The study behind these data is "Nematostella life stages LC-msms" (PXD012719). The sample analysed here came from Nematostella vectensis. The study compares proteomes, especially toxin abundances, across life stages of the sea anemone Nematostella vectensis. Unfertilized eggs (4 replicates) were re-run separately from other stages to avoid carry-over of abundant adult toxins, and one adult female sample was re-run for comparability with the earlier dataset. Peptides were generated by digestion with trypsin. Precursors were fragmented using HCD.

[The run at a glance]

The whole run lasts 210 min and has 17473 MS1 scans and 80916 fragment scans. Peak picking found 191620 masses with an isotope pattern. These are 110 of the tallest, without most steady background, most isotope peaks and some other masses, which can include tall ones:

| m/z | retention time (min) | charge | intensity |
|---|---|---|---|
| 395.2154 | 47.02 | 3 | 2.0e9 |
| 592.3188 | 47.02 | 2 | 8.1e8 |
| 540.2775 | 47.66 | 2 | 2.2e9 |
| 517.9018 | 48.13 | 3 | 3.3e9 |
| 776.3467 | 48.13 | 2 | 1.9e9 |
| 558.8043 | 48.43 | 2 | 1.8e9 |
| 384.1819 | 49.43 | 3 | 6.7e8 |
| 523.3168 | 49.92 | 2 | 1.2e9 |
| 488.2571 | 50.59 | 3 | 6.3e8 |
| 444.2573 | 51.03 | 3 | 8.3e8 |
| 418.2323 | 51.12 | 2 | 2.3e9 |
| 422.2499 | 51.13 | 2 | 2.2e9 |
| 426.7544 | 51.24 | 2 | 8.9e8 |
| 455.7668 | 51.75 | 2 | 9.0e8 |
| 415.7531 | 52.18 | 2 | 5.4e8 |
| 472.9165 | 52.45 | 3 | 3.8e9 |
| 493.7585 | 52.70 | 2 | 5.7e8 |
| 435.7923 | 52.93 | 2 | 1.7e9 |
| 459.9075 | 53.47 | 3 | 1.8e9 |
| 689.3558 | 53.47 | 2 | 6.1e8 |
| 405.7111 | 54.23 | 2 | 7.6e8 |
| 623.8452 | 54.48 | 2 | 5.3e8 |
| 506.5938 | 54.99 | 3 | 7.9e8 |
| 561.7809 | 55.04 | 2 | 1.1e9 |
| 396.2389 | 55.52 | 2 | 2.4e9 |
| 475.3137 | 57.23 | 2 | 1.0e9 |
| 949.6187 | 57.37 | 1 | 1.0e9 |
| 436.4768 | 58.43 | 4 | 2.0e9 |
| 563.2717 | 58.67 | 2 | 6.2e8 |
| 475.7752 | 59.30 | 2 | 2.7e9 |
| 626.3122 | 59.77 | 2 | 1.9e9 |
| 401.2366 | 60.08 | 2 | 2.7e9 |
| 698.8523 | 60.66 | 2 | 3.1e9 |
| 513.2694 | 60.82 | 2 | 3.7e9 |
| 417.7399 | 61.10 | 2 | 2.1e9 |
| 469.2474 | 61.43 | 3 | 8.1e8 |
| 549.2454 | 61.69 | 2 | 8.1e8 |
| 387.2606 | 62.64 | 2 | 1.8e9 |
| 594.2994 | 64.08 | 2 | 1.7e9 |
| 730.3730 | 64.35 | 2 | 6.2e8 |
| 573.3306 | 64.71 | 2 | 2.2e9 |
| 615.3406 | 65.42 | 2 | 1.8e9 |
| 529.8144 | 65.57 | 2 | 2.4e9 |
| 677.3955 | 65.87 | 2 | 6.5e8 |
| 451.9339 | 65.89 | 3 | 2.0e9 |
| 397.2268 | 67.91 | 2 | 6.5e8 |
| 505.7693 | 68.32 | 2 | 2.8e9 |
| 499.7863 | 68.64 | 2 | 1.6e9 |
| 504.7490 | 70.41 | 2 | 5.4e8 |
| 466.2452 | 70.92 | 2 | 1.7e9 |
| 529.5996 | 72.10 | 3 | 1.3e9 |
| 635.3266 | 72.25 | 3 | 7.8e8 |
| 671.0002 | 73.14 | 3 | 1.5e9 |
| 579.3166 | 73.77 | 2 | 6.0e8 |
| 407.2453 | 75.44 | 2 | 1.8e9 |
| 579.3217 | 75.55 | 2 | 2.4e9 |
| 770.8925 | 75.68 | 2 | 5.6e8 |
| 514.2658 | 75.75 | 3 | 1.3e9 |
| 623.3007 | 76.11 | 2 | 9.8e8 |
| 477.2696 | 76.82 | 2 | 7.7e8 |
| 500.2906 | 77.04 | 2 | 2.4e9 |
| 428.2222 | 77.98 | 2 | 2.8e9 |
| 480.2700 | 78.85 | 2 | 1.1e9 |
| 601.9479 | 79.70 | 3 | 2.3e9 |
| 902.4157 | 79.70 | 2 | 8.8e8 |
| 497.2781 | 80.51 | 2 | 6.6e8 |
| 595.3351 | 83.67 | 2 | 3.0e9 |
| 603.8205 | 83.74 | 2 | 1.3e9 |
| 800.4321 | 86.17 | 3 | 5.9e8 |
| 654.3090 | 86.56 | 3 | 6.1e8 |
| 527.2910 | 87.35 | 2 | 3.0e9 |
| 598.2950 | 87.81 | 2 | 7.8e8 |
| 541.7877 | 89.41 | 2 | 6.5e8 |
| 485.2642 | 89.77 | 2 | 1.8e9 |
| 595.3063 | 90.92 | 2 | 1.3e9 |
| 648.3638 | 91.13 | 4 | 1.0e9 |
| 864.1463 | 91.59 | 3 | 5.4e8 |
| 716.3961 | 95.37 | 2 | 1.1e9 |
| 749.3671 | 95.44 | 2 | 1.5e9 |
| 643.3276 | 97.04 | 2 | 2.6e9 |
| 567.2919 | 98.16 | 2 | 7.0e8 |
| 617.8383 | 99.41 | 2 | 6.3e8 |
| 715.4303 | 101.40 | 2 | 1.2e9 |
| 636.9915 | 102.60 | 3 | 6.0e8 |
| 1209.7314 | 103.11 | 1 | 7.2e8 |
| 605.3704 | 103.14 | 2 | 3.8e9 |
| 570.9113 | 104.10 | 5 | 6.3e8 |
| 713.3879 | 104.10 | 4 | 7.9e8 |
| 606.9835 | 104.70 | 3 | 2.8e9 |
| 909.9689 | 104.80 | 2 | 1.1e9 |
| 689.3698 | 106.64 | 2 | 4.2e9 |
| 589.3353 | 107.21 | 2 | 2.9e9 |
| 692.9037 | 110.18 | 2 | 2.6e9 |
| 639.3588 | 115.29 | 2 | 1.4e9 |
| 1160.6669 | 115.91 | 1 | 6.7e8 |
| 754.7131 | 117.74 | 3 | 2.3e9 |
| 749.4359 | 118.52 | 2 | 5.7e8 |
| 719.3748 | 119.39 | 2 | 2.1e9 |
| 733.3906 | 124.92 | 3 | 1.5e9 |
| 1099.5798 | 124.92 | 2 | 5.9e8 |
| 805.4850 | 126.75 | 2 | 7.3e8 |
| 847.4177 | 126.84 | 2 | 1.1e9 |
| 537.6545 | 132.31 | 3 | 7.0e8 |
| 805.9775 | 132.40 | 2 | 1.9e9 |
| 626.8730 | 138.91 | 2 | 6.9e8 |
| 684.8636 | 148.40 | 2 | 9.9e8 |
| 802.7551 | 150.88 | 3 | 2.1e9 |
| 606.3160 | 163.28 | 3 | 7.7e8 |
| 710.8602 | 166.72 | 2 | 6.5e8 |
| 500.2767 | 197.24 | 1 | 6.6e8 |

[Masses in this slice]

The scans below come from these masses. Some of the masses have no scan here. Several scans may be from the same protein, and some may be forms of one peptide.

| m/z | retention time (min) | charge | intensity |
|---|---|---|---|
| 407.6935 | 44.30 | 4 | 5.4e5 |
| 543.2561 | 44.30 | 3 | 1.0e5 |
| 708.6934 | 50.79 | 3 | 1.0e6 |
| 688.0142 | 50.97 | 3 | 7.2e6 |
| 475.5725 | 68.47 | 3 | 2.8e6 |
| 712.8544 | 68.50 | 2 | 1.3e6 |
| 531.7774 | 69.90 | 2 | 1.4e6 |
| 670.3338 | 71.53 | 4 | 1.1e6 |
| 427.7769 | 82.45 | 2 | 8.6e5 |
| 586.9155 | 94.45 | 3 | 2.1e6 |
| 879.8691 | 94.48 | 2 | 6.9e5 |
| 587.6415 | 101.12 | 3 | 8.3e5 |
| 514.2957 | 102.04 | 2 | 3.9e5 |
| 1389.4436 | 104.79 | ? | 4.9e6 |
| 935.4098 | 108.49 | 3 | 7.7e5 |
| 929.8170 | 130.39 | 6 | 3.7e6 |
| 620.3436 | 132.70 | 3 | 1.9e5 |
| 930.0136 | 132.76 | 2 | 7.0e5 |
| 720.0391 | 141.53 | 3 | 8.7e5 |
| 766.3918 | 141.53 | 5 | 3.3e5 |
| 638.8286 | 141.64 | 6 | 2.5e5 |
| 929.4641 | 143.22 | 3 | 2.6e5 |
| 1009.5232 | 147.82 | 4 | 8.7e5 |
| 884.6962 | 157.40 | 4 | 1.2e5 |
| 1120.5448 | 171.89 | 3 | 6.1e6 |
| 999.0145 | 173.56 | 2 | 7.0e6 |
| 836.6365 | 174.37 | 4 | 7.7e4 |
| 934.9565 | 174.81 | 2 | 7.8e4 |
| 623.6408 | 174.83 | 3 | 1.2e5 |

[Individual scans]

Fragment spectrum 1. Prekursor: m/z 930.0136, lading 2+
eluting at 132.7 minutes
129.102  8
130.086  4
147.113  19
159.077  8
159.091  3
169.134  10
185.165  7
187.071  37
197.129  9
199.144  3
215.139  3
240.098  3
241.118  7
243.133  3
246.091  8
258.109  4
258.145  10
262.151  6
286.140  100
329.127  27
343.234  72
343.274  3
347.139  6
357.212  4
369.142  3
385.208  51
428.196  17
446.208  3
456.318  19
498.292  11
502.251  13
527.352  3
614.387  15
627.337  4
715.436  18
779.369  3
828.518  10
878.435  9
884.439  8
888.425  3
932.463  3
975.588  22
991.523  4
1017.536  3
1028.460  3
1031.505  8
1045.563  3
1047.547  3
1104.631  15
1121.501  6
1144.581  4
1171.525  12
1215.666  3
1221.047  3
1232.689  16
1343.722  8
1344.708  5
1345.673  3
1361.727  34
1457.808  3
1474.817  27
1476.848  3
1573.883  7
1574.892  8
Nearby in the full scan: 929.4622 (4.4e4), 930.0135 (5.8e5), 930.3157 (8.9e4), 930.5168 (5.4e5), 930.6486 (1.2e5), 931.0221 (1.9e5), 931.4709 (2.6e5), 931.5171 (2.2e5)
Peak assignments: 147.113 -> y1, 343.234 -> y3, 456.318 -> y4, 527.352 -> y5, 614.387 -> y6, 715.436 -> y7, 828.518 -> y8, 975.588 -> y9, 1104.631 -> y10, 1232.689 -> y11, 1361.727 -> y12, 1474.817 -> y13, 1573.883 -> y14, 187.071 -> b2, 286.140 -> b3, 385.208 -> b4, 498.292 -> b5, 627.337 -> b6, 884.439 -> b8, 1031.505 -> b9, 1144.581 -> b10, 129.102 -> y1-H2O, 130.086 -> y1-NH3, 1215.666 -> y11-NH3, 1343.722 -> y12-H2O, 1344.708 -> y12-NH3, 159.077 -> a2, 258.145 -> a3, 357.212 -> a4, 169.134 -> PV-CO internal, 197.129 -> PV internal, 199.144 -> VV internal, 215.139 -> LT internal, 240.098 -> EQ-H2O internal, 243.133 -> IE internal, 258.109 -> EQ internal, 1574.892 -> y14 iso1
Likeliest peptide: DAVVIEQEFLTSALPVK [confident, 99%]

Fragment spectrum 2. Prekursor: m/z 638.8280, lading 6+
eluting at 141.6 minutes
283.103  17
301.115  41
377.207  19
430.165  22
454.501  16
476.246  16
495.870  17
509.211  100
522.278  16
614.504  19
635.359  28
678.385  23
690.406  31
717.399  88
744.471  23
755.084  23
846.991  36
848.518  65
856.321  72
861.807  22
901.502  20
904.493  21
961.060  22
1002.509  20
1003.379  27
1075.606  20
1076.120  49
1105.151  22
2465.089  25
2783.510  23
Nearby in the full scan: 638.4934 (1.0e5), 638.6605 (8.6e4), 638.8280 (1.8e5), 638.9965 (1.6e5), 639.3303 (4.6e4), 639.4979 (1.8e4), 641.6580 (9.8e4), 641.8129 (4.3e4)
Peak assignments: 744.471 -> y6, 690.406 -> y12 2+, 846.991 -> y15 2+, 1075.606 -> y19 2+, 717.399 -> y19 3+, 755.084 -> y20 3+, 509.211 -> b5, 856.321 -> b8, 1003.379 -> b9, 283.103 -> EGN-H2O internal, 301.115 -> EGN internal, 476.246 -> NFLT internal
Likeliest peptide: HGDAQMTDFIEGNFLTEQVEAIKELAGHLTNLKR at M+2 [tentative, 55%]

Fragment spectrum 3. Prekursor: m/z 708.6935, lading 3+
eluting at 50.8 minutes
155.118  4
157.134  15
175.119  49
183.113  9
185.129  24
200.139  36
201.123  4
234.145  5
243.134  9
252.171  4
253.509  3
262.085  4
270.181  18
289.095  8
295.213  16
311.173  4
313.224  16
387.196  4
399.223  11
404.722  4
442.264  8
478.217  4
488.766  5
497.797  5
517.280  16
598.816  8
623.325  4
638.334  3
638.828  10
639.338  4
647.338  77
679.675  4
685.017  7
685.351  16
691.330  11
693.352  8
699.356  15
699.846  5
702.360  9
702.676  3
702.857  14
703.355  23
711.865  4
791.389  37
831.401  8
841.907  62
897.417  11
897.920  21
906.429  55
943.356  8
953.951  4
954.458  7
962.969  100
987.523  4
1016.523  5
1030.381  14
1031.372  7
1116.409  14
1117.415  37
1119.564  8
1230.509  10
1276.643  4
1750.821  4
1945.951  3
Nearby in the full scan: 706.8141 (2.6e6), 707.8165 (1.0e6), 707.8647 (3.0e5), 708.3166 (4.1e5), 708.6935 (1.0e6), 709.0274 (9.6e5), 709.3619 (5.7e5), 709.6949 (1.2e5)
Peak assignments: none
Likeliest peptide: not identified

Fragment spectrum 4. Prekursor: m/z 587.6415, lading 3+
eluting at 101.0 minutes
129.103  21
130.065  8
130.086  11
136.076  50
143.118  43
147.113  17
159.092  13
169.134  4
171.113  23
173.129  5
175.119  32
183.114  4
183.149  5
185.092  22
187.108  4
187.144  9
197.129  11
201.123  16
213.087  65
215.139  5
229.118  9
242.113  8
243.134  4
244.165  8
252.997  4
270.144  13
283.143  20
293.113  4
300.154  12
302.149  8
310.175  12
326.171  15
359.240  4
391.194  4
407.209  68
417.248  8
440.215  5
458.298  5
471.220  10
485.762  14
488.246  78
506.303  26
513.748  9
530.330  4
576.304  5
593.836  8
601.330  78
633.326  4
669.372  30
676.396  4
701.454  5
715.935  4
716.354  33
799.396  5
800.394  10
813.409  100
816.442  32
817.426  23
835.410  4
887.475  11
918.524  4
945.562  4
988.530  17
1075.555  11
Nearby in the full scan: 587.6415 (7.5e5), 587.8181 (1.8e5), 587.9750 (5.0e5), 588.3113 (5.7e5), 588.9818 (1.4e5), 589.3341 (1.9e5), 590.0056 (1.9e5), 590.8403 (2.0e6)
Peak assignments: 175.119 -> y1, 391.194 -> y3, 488.246 -> y4, 601.330 -> y5, 716.354 -> y6, 813.409 -> y7, 407.209 -> y7 2+, 171.113 -> b2, 300.154 -> b3, 576.304 -> b5, 835.410 -> b8, 471.220 -> y4-NH3, 143.118 -> a2, 185.092 -> PS internal, 187.144 -> LT-CO internal, 197.129 -> LT-H2O internal, 201.123 -> VE-CO internal, 213.087 -> PD internal, 215.139 -> LT internal, 229.118 -> VE internal, 293.113 -> EY internal, 326.171 -> IPD internal, 136.076 -> imm(Y)
Likeliest peptide: AVEYLTTGIPDLPSER [confident, 99%]

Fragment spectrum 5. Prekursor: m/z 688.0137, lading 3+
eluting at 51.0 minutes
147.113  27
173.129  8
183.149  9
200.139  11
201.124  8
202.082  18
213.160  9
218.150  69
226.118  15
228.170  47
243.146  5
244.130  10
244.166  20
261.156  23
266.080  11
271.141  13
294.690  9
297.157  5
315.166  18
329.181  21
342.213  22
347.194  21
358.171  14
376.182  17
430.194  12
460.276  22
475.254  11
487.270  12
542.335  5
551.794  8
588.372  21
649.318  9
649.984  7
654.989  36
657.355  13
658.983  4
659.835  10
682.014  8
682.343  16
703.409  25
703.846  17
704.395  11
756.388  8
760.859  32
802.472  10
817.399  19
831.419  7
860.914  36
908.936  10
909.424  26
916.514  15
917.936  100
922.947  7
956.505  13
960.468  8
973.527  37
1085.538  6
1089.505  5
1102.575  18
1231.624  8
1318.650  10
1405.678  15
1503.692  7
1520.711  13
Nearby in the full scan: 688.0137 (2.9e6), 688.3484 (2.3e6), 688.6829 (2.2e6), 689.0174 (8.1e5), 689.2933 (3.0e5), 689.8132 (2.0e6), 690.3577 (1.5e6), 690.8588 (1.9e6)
Peak assignments: none
Likeliest peptide: not identified

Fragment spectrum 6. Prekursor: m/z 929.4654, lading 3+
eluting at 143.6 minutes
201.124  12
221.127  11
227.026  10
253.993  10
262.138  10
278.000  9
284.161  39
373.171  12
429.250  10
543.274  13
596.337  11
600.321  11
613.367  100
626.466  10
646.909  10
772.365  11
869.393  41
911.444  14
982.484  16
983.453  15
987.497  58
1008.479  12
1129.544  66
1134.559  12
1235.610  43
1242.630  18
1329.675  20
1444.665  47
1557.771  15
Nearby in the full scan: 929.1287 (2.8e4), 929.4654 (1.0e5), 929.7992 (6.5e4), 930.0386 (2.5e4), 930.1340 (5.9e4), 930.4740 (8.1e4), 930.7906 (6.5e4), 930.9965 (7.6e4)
Peak assignments: none
Likeliest peptide: unassigned

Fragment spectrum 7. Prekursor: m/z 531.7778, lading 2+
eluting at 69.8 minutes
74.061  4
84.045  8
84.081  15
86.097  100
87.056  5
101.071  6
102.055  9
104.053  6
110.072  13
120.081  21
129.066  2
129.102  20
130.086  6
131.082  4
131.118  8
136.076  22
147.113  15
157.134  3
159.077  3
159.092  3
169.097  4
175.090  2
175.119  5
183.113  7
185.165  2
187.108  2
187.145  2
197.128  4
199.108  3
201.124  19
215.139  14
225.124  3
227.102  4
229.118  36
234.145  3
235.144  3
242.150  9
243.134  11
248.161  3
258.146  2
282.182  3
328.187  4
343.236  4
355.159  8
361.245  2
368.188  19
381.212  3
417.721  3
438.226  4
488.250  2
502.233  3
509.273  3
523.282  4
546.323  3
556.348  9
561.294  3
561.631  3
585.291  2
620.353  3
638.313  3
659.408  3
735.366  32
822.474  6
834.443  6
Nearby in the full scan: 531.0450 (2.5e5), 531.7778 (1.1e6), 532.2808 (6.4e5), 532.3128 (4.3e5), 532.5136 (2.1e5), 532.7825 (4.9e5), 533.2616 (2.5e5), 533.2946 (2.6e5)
Peak assignments: 147.113 -> y1, 234.145 -> y2, 381.212 -> y3, 509.273 -> y4, 638.313 -> y5, 735.366 -> y6, 368.188 -> y6 2+, 834.443 -> y7, 417.721 -> y7 2+, 229.118 -> b2, 328.187 -> b3, 129.102 -> y1-H2O, 130.086 -> y1-NH3, 201.124 -> a2, 197.128 -> VP internal, 199.108 -> PE-CO internal, 227.102 -> PE internal, 355.159 -> PEQ internal, 502.233 -> PEQF internal, 84.045 -> imm(E-H2O), 84.081 -> imm(K-NH3), 86.097 -> imm(L/I), 101.071 -> imm(Q), 102.055 -> imm(E), 120.081 -> imm(F)
Likeliest peptide: LDVPEQFSK [confident, 99%]

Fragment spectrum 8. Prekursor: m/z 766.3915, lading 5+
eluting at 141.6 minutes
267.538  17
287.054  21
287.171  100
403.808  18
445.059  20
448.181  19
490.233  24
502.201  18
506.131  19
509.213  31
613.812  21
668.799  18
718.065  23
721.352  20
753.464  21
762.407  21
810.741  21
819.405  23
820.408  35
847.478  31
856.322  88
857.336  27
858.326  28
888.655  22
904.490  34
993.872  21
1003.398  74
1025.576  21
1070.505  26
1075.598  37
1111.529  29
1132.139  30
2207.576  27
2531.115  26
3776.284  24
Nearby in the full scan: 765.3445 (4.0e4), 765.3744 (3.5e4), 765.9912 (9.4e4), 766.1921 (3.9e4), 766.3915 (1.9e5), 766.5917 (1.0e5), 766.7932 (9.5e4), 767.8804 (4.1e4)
Peak assignments: 1075.598 -> y19 2+, 1132.139 -> y20 2+, 509.213 -> b5, 856.322 -> b8, 1003.398 -> b9, 502.201 -> b9 2+, 448.181 -> EGNF internal
Likeliest peptide: HGDAQMTDFIEGNFLTEQVEAIKELAGHLTNLKR at M+2 [tentative, 55%]

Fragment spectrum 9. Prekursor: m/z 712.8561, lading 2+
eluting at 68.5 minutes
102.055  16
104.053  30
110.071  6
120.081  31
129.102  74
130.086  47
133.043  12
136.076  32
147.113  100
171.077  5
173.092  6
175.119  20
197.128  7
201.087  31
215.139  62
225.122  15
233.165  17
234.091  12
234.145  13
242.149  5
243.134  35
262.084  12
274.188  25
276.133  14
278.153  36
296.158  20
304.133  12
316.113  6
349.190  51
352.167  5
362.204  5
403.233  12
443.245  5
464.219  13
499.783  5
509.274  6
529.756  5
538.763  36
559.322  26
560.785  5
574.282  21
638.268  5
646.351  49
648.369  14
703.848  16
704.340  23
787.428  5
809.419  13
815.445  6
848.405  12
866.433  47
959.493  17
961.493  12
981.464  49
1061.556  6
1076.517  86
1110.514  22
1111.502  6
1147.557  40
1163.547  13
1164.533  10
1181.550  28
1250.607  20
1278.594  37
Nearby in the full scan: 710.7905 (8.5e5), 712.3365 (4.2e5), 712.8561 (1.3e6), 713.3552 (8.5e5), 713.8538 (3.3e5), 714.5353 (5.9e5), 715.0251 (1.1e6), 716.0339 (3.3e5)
Peak assignments: 147.113 -> y1, 278.153 -> y2, 349.190 -> y3, 464.219 -> y4, 262.084 -> b2, 638.268 -> b5, 848.405 -> b7, 961.493 -> b8, 1076.517 -> b9, 538.763 -> b9 2+, 1147.557 -> b10, 574.282 -> b10 2+, 1278.594 -> b11, 129.102 -> y1-H2O, 130.086 -> y1-NH3, 529.756 -> b9-H2O 2+, 133.043 -> a1, 234.091 -> a2, 1250.607 -> a11, 703.848 -> p-H2O 2+, 704.340 -> p-NH3 2+, 104.053 -> imm(M), 136.076 -> imm(Y)
Likeliest peptide: C[Carbamidomethyl]TGYRPILDAMK [confident, 99%]

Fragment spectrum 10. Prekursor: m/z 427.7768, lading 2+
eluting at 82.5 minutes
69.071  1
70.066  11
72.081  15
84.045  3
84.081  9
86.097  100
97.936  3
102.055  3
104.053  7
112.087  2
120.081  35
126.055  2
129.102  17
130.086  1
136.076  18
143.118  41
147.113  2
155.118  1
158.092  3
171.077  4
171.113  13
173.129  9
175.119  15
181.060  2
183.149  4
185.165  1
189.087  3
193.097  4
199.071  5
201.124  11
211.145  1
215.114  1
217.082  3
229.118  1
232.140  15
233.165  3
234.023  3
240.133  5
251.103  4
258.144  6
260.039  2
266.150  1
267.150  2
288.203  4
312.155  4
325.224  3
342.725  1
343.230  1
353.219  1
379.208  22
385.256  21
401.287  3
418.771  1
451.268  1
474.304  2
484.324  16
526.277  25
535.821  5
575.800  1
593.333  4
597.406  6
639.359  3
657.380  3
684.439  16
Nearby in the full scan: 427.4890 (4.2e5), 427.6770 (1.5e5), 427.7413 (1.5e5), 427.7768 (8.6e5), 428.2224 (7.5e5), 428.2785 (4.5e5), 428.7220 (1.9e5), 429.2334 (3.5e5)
Peak assignments: 175.119 -> y1, 288.203 -> y2, 385.256 -> y3, 484.324 -> y4, 597.406 -> y5, 684.439 -> y6, 342.725 -> y6 2+, 171.113 -> b2, 258.144 -> b3, 158.092 -> y1-NH3, 240.133 -> b3-H2O, 353.219 -> b4-H2O, 143.118 -> a2, 418.771 -> p-H2O 2+, 173.129 -> LS-CO internal, 183.149 -> PL-CO internal, 201.124 -> LS internal, 211.145 -> PL internal, 70.066 -> imm(P), 72.081 -> imm(V), 86.097 -> imm(L/I), 112.087 -> imm(R-NH3)
Likeliest peptide: GLSLVPLR [confident, 99%]

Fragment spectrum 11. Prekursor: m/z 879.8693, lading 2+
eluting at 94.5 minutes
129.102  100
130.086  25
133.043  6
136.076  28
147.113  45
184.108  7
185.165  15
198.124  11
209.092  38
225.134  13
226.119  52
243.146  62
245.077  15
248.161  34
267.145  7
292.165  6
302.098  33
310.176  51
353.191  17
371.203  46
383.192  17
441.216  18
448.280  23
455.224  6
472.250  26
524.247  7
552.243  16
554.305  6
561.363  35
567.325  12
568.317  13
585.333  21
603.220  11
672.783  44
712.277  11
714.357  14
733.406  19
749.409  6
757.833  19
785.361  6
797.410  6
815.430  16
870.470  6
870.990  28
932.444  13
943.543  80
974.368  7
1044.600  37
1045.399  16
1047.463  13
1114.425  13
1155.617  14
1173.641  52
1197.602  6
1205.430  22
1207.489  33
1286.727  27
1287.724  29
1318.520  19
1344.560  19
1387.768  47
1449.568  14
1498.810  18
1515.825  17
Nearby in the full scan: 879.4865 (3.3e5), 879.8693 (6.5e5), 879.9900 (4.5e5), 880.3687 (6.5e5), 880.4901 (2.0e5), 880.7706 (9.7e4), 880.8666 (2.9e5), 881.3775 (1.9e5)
Peak assignments: 147.113 -> y1, 310.176 -> y2, 441.216 -> y3, 554.305 -> y4, 785.361 -> y6, 932.444 -> y7, 1047.463 -> y8, 1207.489 -> y9, 1344.560 -> y10, 672.783 -> y10 2+, 757.833 -> y12 2+, 245.077 -> b2, 302.098 -> b3, 552.243 -> b5, 712.277 -> b6, 974.368 -> b8, 1045.399 -> b9, 1205.430 -> b10, 603.220 -> b10 2+, 1318.520 -> b11, 1449.568 -> b12, 129.102 -> y1-H2O, 130.086 -> y1-NH3, 292.165 -> y2-H2O, 524.247 -> a5, 133.043 -> imm(C(cam)), 136.076 -> imm(Y)
Likeliest peptide: DEGLHC[Carbamidomethyl]DFAC[Carbamidomethyl]LMYK [confident, 99%]

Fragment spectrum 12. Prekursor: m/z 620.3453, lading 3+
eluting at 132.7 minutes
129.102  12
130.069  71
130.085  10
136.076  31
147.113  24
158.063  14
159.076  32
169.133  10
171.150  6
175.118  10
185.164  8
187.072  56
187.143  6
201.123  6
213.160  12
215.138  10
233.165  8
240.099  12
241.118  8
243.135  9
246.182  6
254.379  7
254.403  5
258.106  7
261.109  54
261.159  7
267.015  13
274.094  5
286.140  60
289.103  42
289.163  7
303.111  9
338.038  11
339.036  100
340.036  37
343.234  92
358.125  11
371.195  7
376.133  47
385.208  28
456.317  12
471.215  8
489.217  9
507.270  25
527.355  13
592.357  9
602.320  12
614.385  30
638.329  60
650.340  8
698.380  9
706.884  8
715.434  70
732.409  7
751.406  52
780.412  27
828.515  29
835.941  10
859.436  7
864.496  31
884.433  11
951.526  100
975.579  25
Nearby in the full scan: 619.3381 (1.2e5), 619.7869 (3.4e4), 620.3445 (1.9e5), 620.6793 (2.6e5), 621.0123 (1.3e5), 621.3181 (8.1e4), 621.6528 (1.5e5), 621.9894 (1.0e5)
The same neutral mass as scan 1, in a different charge state and at about the same time. The peaks in common include scan 1's y1, y3, y4, y5, y6, y7, y8 and y9.
Peak assignments: 147.113 -> y1, 246.182 -> y2, 343.234 -> y3, 456.317 -> y4, 527.355 -> y5, 614.385 -> y6, 715.434 -> y7, 828.515 -> y8, 975.579 -> y9, 187.072 -> b2, 286.140 -> b3, 385.208 -> b4, 884.433 -> b8, 129.102 -> y1-H2O, 130.085 -> y1-NH3, 159.076 -> a2, 371.195 -> IEQ internal
Likeliest peptide: DAVVIEQEFLTSALPVK [confident, 99%]

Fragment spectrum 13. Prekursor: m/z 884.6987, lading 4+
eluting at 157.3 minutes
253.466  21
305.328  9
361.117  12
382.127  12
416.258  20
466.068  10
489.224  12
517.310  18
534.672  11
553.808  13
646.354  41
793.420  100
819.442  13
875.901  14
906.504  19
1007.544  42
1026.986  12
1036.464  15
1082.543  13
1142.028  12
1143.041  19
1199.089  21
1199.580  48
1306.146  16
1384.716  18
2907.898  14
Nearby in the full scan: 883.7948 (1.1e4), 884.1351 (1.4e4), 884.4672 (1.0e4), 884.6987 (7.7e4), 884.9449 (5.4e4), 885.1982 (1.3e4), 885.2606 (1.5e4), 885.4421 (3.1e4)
Peak assignments: 416.258 -> y4, 517.310 -> y5, 646.354 -> y6, 793.420 -> y7, 906.504 -> y8, 1007.544 -> y9, 1142.028 -> b21 2+
Likeliest peptide: NVATVGGNLMLTHDHPYFLSDLMTIFETIGAR at M+2 [tentative, 50%]; else N[Deamidated]VATVGGNLMLTHDHPYFLSDLMTIFETIGAR at M+1 [doubtful, 5%]

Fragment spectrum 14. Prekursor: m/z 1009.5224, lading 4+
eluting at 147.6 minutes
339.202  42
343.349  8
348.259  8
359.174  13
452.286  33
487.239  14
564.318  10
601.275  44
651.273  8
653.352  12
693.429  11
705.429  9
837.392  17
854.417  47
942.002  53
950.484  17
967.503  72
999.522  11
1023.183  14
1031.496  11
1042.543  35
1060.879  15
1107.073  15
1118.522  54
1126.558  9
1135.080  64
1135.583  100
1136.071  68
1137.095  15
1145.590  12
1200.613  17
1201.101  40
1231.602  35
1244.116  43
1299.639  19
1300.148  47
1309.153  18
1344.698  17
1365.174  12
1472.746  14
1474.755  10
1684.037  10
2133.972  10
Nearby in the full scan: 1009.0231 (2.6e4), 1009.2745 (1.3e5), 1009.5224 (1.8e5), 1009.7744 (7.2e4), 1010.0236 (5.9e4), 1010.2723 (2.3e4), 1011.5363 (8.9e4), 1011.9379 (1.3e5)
Peak assignments: 564.318 -> y4, 1031.496 -> y8, 1118.522 -> y9, 1231.602 -> y10, 1344.698 -> y11, 1472.746 -> y12, 942.002 -> y16 2+, 1042.543 -> y18 2+, 1135.080 -> y20 2+, 1200.613 -> y21 2+, 1244.116 -> y22 2+, 359.174 -> b3, 487.239 -> b4, 601.275 -> b5, 854.417 -> b8, 967.503 -> b9, 1126.558 -> y20-NH3 2+, 1299.639 -> y23-NH3 2+, 837.392 -> b8-NH3, 950.484 -> b9-NH3, 339.202 -> LPQ internal, 452.286 -> LPQL internal, 1135.583 -> y20 2+ iso1, 1300.148 -> y23-NH3 2+ iso1
Likeliest peptide: MVQQNPGVLPQLLQSMGQSNPSLLQLISSHQDEFIR at M+2 [fairly confident, 85%]; else MVQQNPGVLPQLLQ[Deamidated]SMGQSNPSLLQLISSHQDEFIR at M+1 [doubtful, 5%]

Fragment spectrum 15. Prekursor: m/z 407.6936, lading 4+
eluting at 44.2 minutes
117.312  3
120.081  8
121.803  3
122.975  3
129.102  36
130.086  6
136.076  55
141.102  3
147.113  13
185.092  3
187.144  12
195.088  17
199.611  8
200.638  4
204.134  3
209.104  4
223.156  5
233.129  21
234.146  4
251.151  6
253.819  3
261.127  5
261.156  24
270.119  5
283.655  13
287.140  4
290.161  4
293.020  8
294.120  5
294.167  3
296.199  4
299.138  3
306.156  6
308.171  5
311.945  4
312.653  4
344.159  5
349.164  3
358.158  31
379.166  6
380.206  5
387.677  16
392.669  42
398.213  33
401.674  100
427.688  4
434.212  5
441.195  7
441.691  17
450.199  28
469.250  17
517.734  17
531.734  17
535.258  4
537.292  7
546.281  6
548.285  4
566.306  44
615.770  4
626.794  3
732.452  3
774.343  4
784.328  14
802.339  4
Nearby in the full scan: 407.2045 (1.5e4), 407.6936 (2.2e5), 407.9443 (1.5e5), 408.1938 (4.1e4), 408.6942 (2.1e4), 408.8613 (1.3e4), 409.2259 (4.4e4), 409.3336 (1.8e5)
Peak assignments: 147.113 -> y1, 204.134 -> y2, 261.156 -> y3, 398.213 -> y4, 199.611 -> y4 2+, 469.250 -> y5, 566.306 -> y6, 283.655 -> y6 2+, 294.167 -> b2, 358.158 -> b5 2+, 802.339 -> b6, 401.674 -> b6 2+, 450.199 -> b7 2+, 531.734 -> b8 2+, 615.770 -> b10 2+, 129.102 -> y1-H2O, 130.086 -> y1-NH3, 380.206 -> y4-H2O, 784.328 -> b6-H2O, 392.669 -> b6-H2O 2+, 441.195 -> b7-H2O 2+, 441.691 -> b7-NH3 2+, 774.343 -> a6, 185.092 -> SP internal, 195.088 -> HG internal, 209.104 -> AH internal, 306.156 -> PAH internal, 120.081 -> imm(F), 136.076 -> imm(Y)
Likeliest peptide: HRFC[Carbamidomethyl]NSPYPAHGGK [confident, 99%]

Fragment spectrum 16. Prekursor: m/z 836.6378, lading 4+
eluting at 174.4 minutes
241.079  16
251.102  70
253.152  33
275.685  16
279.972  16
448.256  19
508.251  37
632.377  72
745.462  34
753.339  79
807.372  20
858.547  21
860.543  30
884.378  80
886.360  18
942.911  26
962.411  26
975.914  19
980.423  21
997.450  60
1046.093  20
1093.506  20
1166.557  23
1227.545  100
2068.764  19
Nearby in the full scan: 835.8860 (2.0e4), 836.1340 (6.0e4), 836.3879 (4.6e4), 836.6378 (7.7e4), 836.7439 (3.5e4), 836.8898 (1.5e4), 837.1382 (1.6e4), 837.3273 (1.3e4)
Peak assignments: 508.251 -> y4, 753.339 -> y6, 884.378 -> y7, 997.450 -> y8, 1227.545 -> y10, 251.102 -> b2, 980.423 -> b9, 1093.506 -> b10, 962.411 -> b9-H2O
Likeliest peptide: SYIEEAESALATGTEYEGLVTEIMNMGFER at M+3 [fairly confident, 90%]

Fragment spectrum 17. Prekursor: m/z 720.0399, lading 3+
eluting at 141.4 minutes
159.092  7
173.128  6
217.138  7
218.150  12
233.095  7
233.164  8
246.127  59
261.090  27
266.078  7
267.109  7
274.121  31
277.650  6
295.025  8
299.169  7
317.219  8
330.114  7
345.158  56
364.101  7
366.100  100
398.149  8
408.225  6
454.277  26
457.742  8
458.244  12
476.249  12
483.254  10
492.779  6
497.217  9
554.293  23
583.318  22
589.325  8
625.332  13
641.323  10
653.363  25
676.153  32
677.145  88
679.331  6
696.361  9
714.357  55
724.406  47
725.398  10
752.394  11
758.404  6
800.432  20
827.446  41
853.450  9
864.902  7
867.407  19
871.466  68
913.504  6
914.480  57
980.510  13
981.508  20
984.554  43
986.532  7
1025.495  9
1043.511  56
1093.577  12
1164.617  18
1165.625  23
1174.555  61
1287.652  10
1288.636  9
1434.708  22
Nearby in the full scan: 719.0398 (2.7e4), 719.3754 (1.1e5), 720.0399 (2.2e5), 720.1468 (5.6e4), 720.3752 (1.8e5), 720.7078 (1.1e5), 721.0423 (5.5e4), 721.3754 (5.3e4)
Peak assignments: 218.150 -> y2, 317.219 -> y3, 454.277 -> y4, 583.318 -> y5, 714.357 -> y6, 827.446 -> y7, 914.480 -> y8, 457.742 -> y8 2+, 1043.511 -> y9, 1174.555 -> y10, 1287.652 -> y11, 1434.708 -> y12, 554.293 -> b6, 625.332 -> b7, 724.406 -> b8, 871.466 -> b9, 984.554 -> b10, 696.361 -> y6-H2O, 1025.495 -> y9-H2O, 408.225 -> b5-H2O, 853.450 -> b9-H2O, 233.095 -> ME-CO internal, 261.090 -> ME internal, 267.109 -> EH internal, 299.169 -> QAV internal, 398.149 -> MEH internal, 483.254 -> PGSIQ internal, 497.217 -> MEHV internal
Likeliest peptide: APGSIQAVFIMESIMEHVAK [confident, 98%]

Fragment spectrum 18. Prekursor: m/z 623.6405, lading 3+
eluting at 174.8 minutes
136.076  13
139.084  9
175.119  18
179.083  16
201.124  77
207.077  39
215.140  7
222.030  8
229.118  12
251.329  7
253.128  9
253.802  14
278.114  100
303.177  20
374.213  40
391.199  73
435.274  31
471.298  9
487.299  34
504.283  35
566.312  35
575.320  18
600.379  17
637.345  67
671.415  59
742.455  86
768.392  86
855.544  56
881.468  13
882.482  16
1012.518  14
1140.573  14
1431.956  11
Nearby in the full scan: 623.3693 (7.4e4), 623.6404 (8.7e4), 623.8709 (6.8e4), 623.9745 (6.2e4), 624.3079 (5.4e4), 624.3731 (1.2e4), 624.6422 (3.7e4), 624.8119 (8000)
Peak assignments: 175.119 -> y1, 435.274 -> y3, 566.312 -> y4, 637.345 -> y5, 768.392 -> y6, 881.468 -> y7, 1012.518 -> y8, 1140.573 -> y10, 229.118 -> b2, 201.124 -> a2
Likeliest peptide: DIGDSQIGAMLMAMFLR [confident, 99%]

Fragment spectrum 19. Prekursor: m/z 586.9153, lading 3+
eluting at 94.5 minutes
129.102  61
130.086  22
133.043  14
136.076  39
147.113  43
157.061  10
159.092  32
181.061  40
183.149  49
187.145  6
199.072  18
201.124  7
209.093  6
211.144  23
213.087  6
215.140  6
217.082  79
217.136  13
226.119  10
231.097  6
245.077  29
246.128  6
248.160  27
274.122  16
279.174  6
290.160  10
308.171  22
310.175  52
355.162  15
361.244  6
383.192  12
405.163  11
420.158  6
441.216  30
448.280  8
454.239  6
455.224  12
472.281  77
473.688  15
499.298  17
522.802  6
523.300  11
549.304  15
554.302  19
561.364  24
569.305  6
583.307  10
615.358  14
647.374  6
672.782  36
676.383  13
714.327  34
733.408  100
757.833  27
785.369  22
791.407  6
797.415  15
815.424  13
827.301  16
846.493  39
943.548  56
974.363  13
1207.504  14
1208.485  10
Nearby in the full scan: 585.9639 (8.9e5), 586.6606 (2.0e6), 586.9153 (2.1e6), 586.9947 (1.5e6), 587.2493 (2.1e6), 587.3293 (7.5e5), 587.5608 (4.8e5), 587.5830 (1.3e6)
The same neutral mass as scan 11, at another charge and at about the same time. Shared peaks include that scan's y1, y2, y3, y4, y6, y9, y10 2+ and y12 2+.
Peak assignments: 147.113 -> y1, 310.175 -> y2, 441.216 -> y3, 554.302 -> y4, 714.327 -> y5, 785.369 -> y6, 1207.504 -> y9, 672.782 -> y10 2+, 757.833 -> y12 2+, 245.077 -> b2, 827.301 -> b7, 974.363 -> b8, 129.102 -> y1-H2O, 130.086 -> y1-NH3, 217.082 -> a2, 308.171 -> GLH internal, 405.163 -> C[Carbamidomethyl]LM internal, 133.043 -> imm(C(cam)), 136.076 -> imm(Y)
Likeliest peptide: DEGLHC[Carbamidomethyl]DFAC[Carbamidomethyl]LMYK [confident, 99%]

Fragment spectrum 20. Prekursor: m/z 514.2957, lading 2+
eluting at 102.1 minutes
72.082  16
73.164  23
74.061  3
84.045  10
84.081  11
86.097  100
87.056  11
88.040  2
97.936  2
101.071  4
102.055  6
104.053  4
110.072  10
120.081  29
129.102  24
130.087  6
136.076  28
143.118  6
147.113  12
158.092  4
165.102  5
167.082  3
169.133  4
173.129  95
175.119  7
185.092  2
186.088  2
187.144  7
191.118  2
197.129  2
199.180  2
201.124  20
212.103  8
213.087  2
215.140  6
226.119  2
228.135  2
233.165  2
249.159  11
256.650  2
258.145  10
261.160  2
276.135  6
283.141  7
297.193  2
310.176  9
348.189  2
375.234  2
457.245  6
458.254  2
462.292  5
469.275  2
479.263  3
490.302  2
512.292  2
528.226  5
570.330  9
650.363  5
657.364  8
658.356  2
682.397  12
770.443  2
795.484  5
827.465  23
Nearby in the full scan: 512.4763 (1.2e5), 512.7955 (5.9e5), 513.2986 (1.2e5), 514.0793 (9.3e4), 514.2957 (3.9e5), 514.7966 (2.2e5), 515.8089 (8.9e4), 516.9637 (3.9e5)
Peak assignments: 147.113 -> y1, 310.176 -> y2, 457.245 -> y3, 570.330 -> y4, 657.364 -> y5, 770.443 -> y6, 827.465 -> y7, 201.124 -> b2, 258.145 -> b3, 129.102 -> y1-H2O, 130.087 -> y1-NH3, 173.129 -> a2, 233.165 -> LF-CO internal, 261.160 -> LF internal, 348.189 -> SLF internal, 84.081 -> imm(K-NH3), 86.097 -> imm(L/I), 120.081 -> imm(F), 136.076 -> imm(Y)
Likeliest peptide: SLGLSLFYK [confident, 99%]

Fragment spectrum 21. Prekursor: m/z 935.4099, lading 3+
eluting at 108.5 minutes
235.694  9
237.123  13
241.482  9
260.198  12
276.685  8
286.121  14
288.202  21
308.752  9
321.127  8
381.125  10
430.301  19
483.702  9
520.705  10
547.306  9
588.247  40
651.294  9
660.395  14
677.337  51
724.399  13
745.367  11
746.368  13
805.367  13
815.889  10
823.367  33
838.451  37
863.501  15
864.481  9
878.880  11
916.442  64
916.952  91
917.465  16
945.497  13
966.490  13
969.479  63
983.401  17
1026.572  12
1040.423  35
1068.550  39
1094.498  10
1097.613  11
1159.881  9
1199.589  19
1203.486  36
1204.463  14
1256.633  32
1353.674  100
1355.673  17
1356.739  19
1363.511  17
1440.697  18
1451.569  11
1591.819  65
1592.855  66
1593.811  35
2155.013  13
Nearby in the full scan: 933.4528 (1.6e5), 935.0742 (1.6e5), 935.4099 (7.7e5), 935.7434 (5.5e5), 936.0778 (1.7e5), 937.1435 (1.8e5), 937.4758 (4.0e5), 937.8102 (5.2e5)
Peak assignments: 260.198 -> y2, 430.301 -> y4, 724.399 -> y6, 838.451 -> y7, 969.479 -> y8, 1068.550 -> y9, 1199.589 -> y10, 1256.633 -> y11, 1353.674 -> y12, 677.337 -> y12 2+, 1440.697 -> y13, 823.367 -> b8, 983.401 -> b9, 1040.423 -> b10, 520.705 -> b10 2+, 1203.486 -> b11, 1363.511 -> b12, 805.367 -> b8-H2O, 286.121 -> PGM internal
Likeliest peptide: LADHNGSQC[Carbamidomethyl]GYC[Carbamidomethyl]SPGMVMNMYGLLK at M+1 [confident, 99%]

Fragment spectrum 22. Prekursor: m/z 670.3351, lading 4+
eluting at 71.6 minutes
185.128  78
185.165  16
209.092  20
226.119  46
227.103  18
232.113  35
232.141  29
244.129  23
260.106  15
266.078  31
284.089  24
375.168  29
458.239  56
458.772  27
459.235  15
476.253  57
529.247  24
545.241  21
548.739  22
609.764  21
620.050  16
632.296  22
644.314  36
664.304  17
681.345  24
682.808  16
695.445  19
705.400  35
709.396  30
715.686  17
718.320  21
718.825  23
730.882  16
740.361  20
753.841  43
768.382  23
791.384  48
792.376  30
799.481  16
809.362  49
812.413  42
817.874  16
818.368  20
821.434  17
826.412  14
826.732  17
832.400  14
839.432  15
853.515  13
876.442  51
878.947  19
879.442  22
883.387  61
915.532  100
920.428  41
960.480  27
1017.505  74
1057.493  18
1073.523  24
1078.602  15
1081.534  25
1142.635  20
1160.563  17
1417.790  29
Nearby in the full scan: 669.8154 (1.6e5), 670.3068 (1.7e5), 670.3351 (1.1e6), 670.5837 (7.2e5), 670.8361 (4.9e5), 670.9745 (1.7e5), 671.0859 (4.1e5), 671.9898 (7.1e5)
Peak assignments: 476.253 -> y4, 705.400 -> y6, 915.532 -> y8, 1078.602 -> y9, 1417.790 -> y12, 709.396 -> y12 2+, 821.434 -> y14 2+, 878.947 -> y15 2+, 960.480 -> y16 2+, 1017.505 -> y17 2+, 1081.534 -> y18 2+, 1160.563 -> y20 2+, 185.128 -> b2, 458.239 -> y4-H2O, 459.235 -> y4-NH3, 879.442 -> y15 2+ iso1
Likeliest peptide: AISSGTQNYDSHPELYPLTKPMTK [confident, 99%]

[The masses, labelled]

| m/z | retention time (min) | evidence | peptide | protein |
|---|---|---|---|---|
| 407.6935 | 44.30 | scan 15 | HRFC[Carbamidomethyl]NSPYPAHGGK | Uncharacterized protein (A7SQ95) |
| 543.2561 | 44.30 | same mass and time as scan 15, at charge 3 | HRFC[Carbamidomethyl]NSPYPAHGGK | Uncharacterized protein (A7SQ95) |
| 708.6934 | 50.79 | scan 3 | unknown | - |
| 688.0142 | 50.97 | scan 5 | unknown | - |
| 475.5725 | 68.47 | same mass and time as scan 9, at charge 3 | C[Carbamidomethyl]TGYRPILDAMK | FAD-binding PCMH-type domain-containing protein (A7RU77) |
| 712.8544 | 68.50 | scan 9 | C[Carbamidomethyl]TGYRPILDAMK | FAD-binding PCMH-type domain-containing protein (A7RU77) |
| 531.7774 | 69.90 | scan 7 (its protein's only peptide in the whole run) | LDVPEQFSK | GST C-terminal domain-containing protein (A7SR89) (rests on one peptide) |
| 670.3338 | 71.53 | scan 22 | AISSGTQNYDSHPELYPLTKPMTK | FAD-binding PCMH-type domain-containing protein (A7RU77) |
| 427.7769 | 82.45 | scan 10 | GLSLVPLR | FAD-binding PCMH-type domain-containing protein (A7RU77) |
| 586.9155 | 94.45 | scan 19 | DEGLHC[Carbamidomethyl]DFAC[Carbamidomethyl]LMYK | Uncharacterized protein (A7S2C1) |
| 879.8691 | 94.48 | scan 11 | DEGLHC[Carbamidomethyl]DFAC[Carbamidomethyl]LMYK | Uncharacterized protein (A7S2C1) |
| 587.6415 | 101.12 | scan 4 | AVEYLTTGIPDLPSER | UV excision repair protein RAD23 (A7SRL4) |
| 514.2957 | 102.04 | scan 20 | SLGLSLFYK | FAD-binding PCMH-type domain-containing protein (A7RU77) |
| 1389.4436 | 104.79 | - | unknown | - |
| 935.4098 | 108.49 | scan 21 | LADHNGSQC[Carbamidomethyl]GYC[Carbamidomethyl]SPGMVMNMYGLLK at M+1 | FAD-binding PCMH-type domain-containing protein (A7RU77) |
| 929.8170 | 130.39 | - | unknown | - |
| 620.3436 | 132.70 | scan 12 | DAVVIEQEFLTSALPVK | Uncharacterized protein (A7S2C1) |
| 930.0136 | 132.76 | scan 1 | DAVVIEQEFLTSALPVK | Uncharacterized protein (A7S2C1) |
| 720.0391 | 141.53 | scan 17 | APGSIQAVFIMESIMEHVAK | FAD-binding PCMH-type domain-containing protein (A7RU77) |
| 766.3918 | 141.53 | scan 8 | HGDAQMTDFIEGNFLTEQVEAIKELAGHLTNLKR at M+2 (uncertain) | Ferritin (A7S8I6), if the peptide is right |
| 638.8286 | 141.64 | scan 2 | HGDAQMTDFIEGNFLTEQVEAIKELAGHLTNLKR at M+2 (uncertain) | Ferritin (A7S8I6), if the peptide is right |
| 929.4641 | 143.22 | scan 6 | unknown | - |
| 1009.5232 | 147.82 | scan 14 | MVQQNPGVLPQLLQSMGQSNPSLLQLISSHQDEFIR at M+2 | UV excision repair protein RAD23 (A7SRL4) |
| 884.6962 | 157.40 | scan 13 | NVATVGGNLMLTHDHPYFLSDLMTIFETIGAR at M+2 (uncertain) | FAD-binding PCMH-type domain-containing protein (A7RU77), if the peptide is right |
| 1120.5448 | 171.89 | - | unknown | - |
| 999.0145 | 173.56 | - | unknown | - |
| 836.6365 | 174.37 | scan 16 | SYIEEAESALATGTEYEGLVTEIMNMGFER at M+3 | UV excision repair protein RAD23 (A7SRL4) |
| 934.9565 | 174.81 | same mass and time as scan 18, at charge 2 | DIGDSQIGAMLMAMFLR | Thymidine phosphorylase (A7RXX2) |
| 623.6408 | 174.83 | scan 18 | DIGDSQIGAMLMAMFLR | Thymidine phosphorylase (A7RXX2) |

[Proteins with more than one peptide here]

- Scans 1, 11, 12 and 19: 2 peptides of Uncharacterized protein (NEMVEDRAFT_v1g236860, A7S2C1). These scans cover residues 260-273 and 290-306 of its 384 residues.
- Scans 4, 14 and 16: 3 peptides of UV excision repair protein RAD23 (NEMVEDRAFT_v1g246958, A7SRL4). These scans cover residues 147-176, 193-208 and 245-280 of its 364 residues.
- Scans 9, 10, 17, 20, 21 and 22: 6 peptides of FAD-binding PCMH-type domain-containing protein (NEMVEDRAFT_v1g50036, A7RU77). These scans cover residues 70-94, 115-126, 446-454, 478-501, 836-855 and 902-909 of its 1192 residues. Scan 13 may belong here too.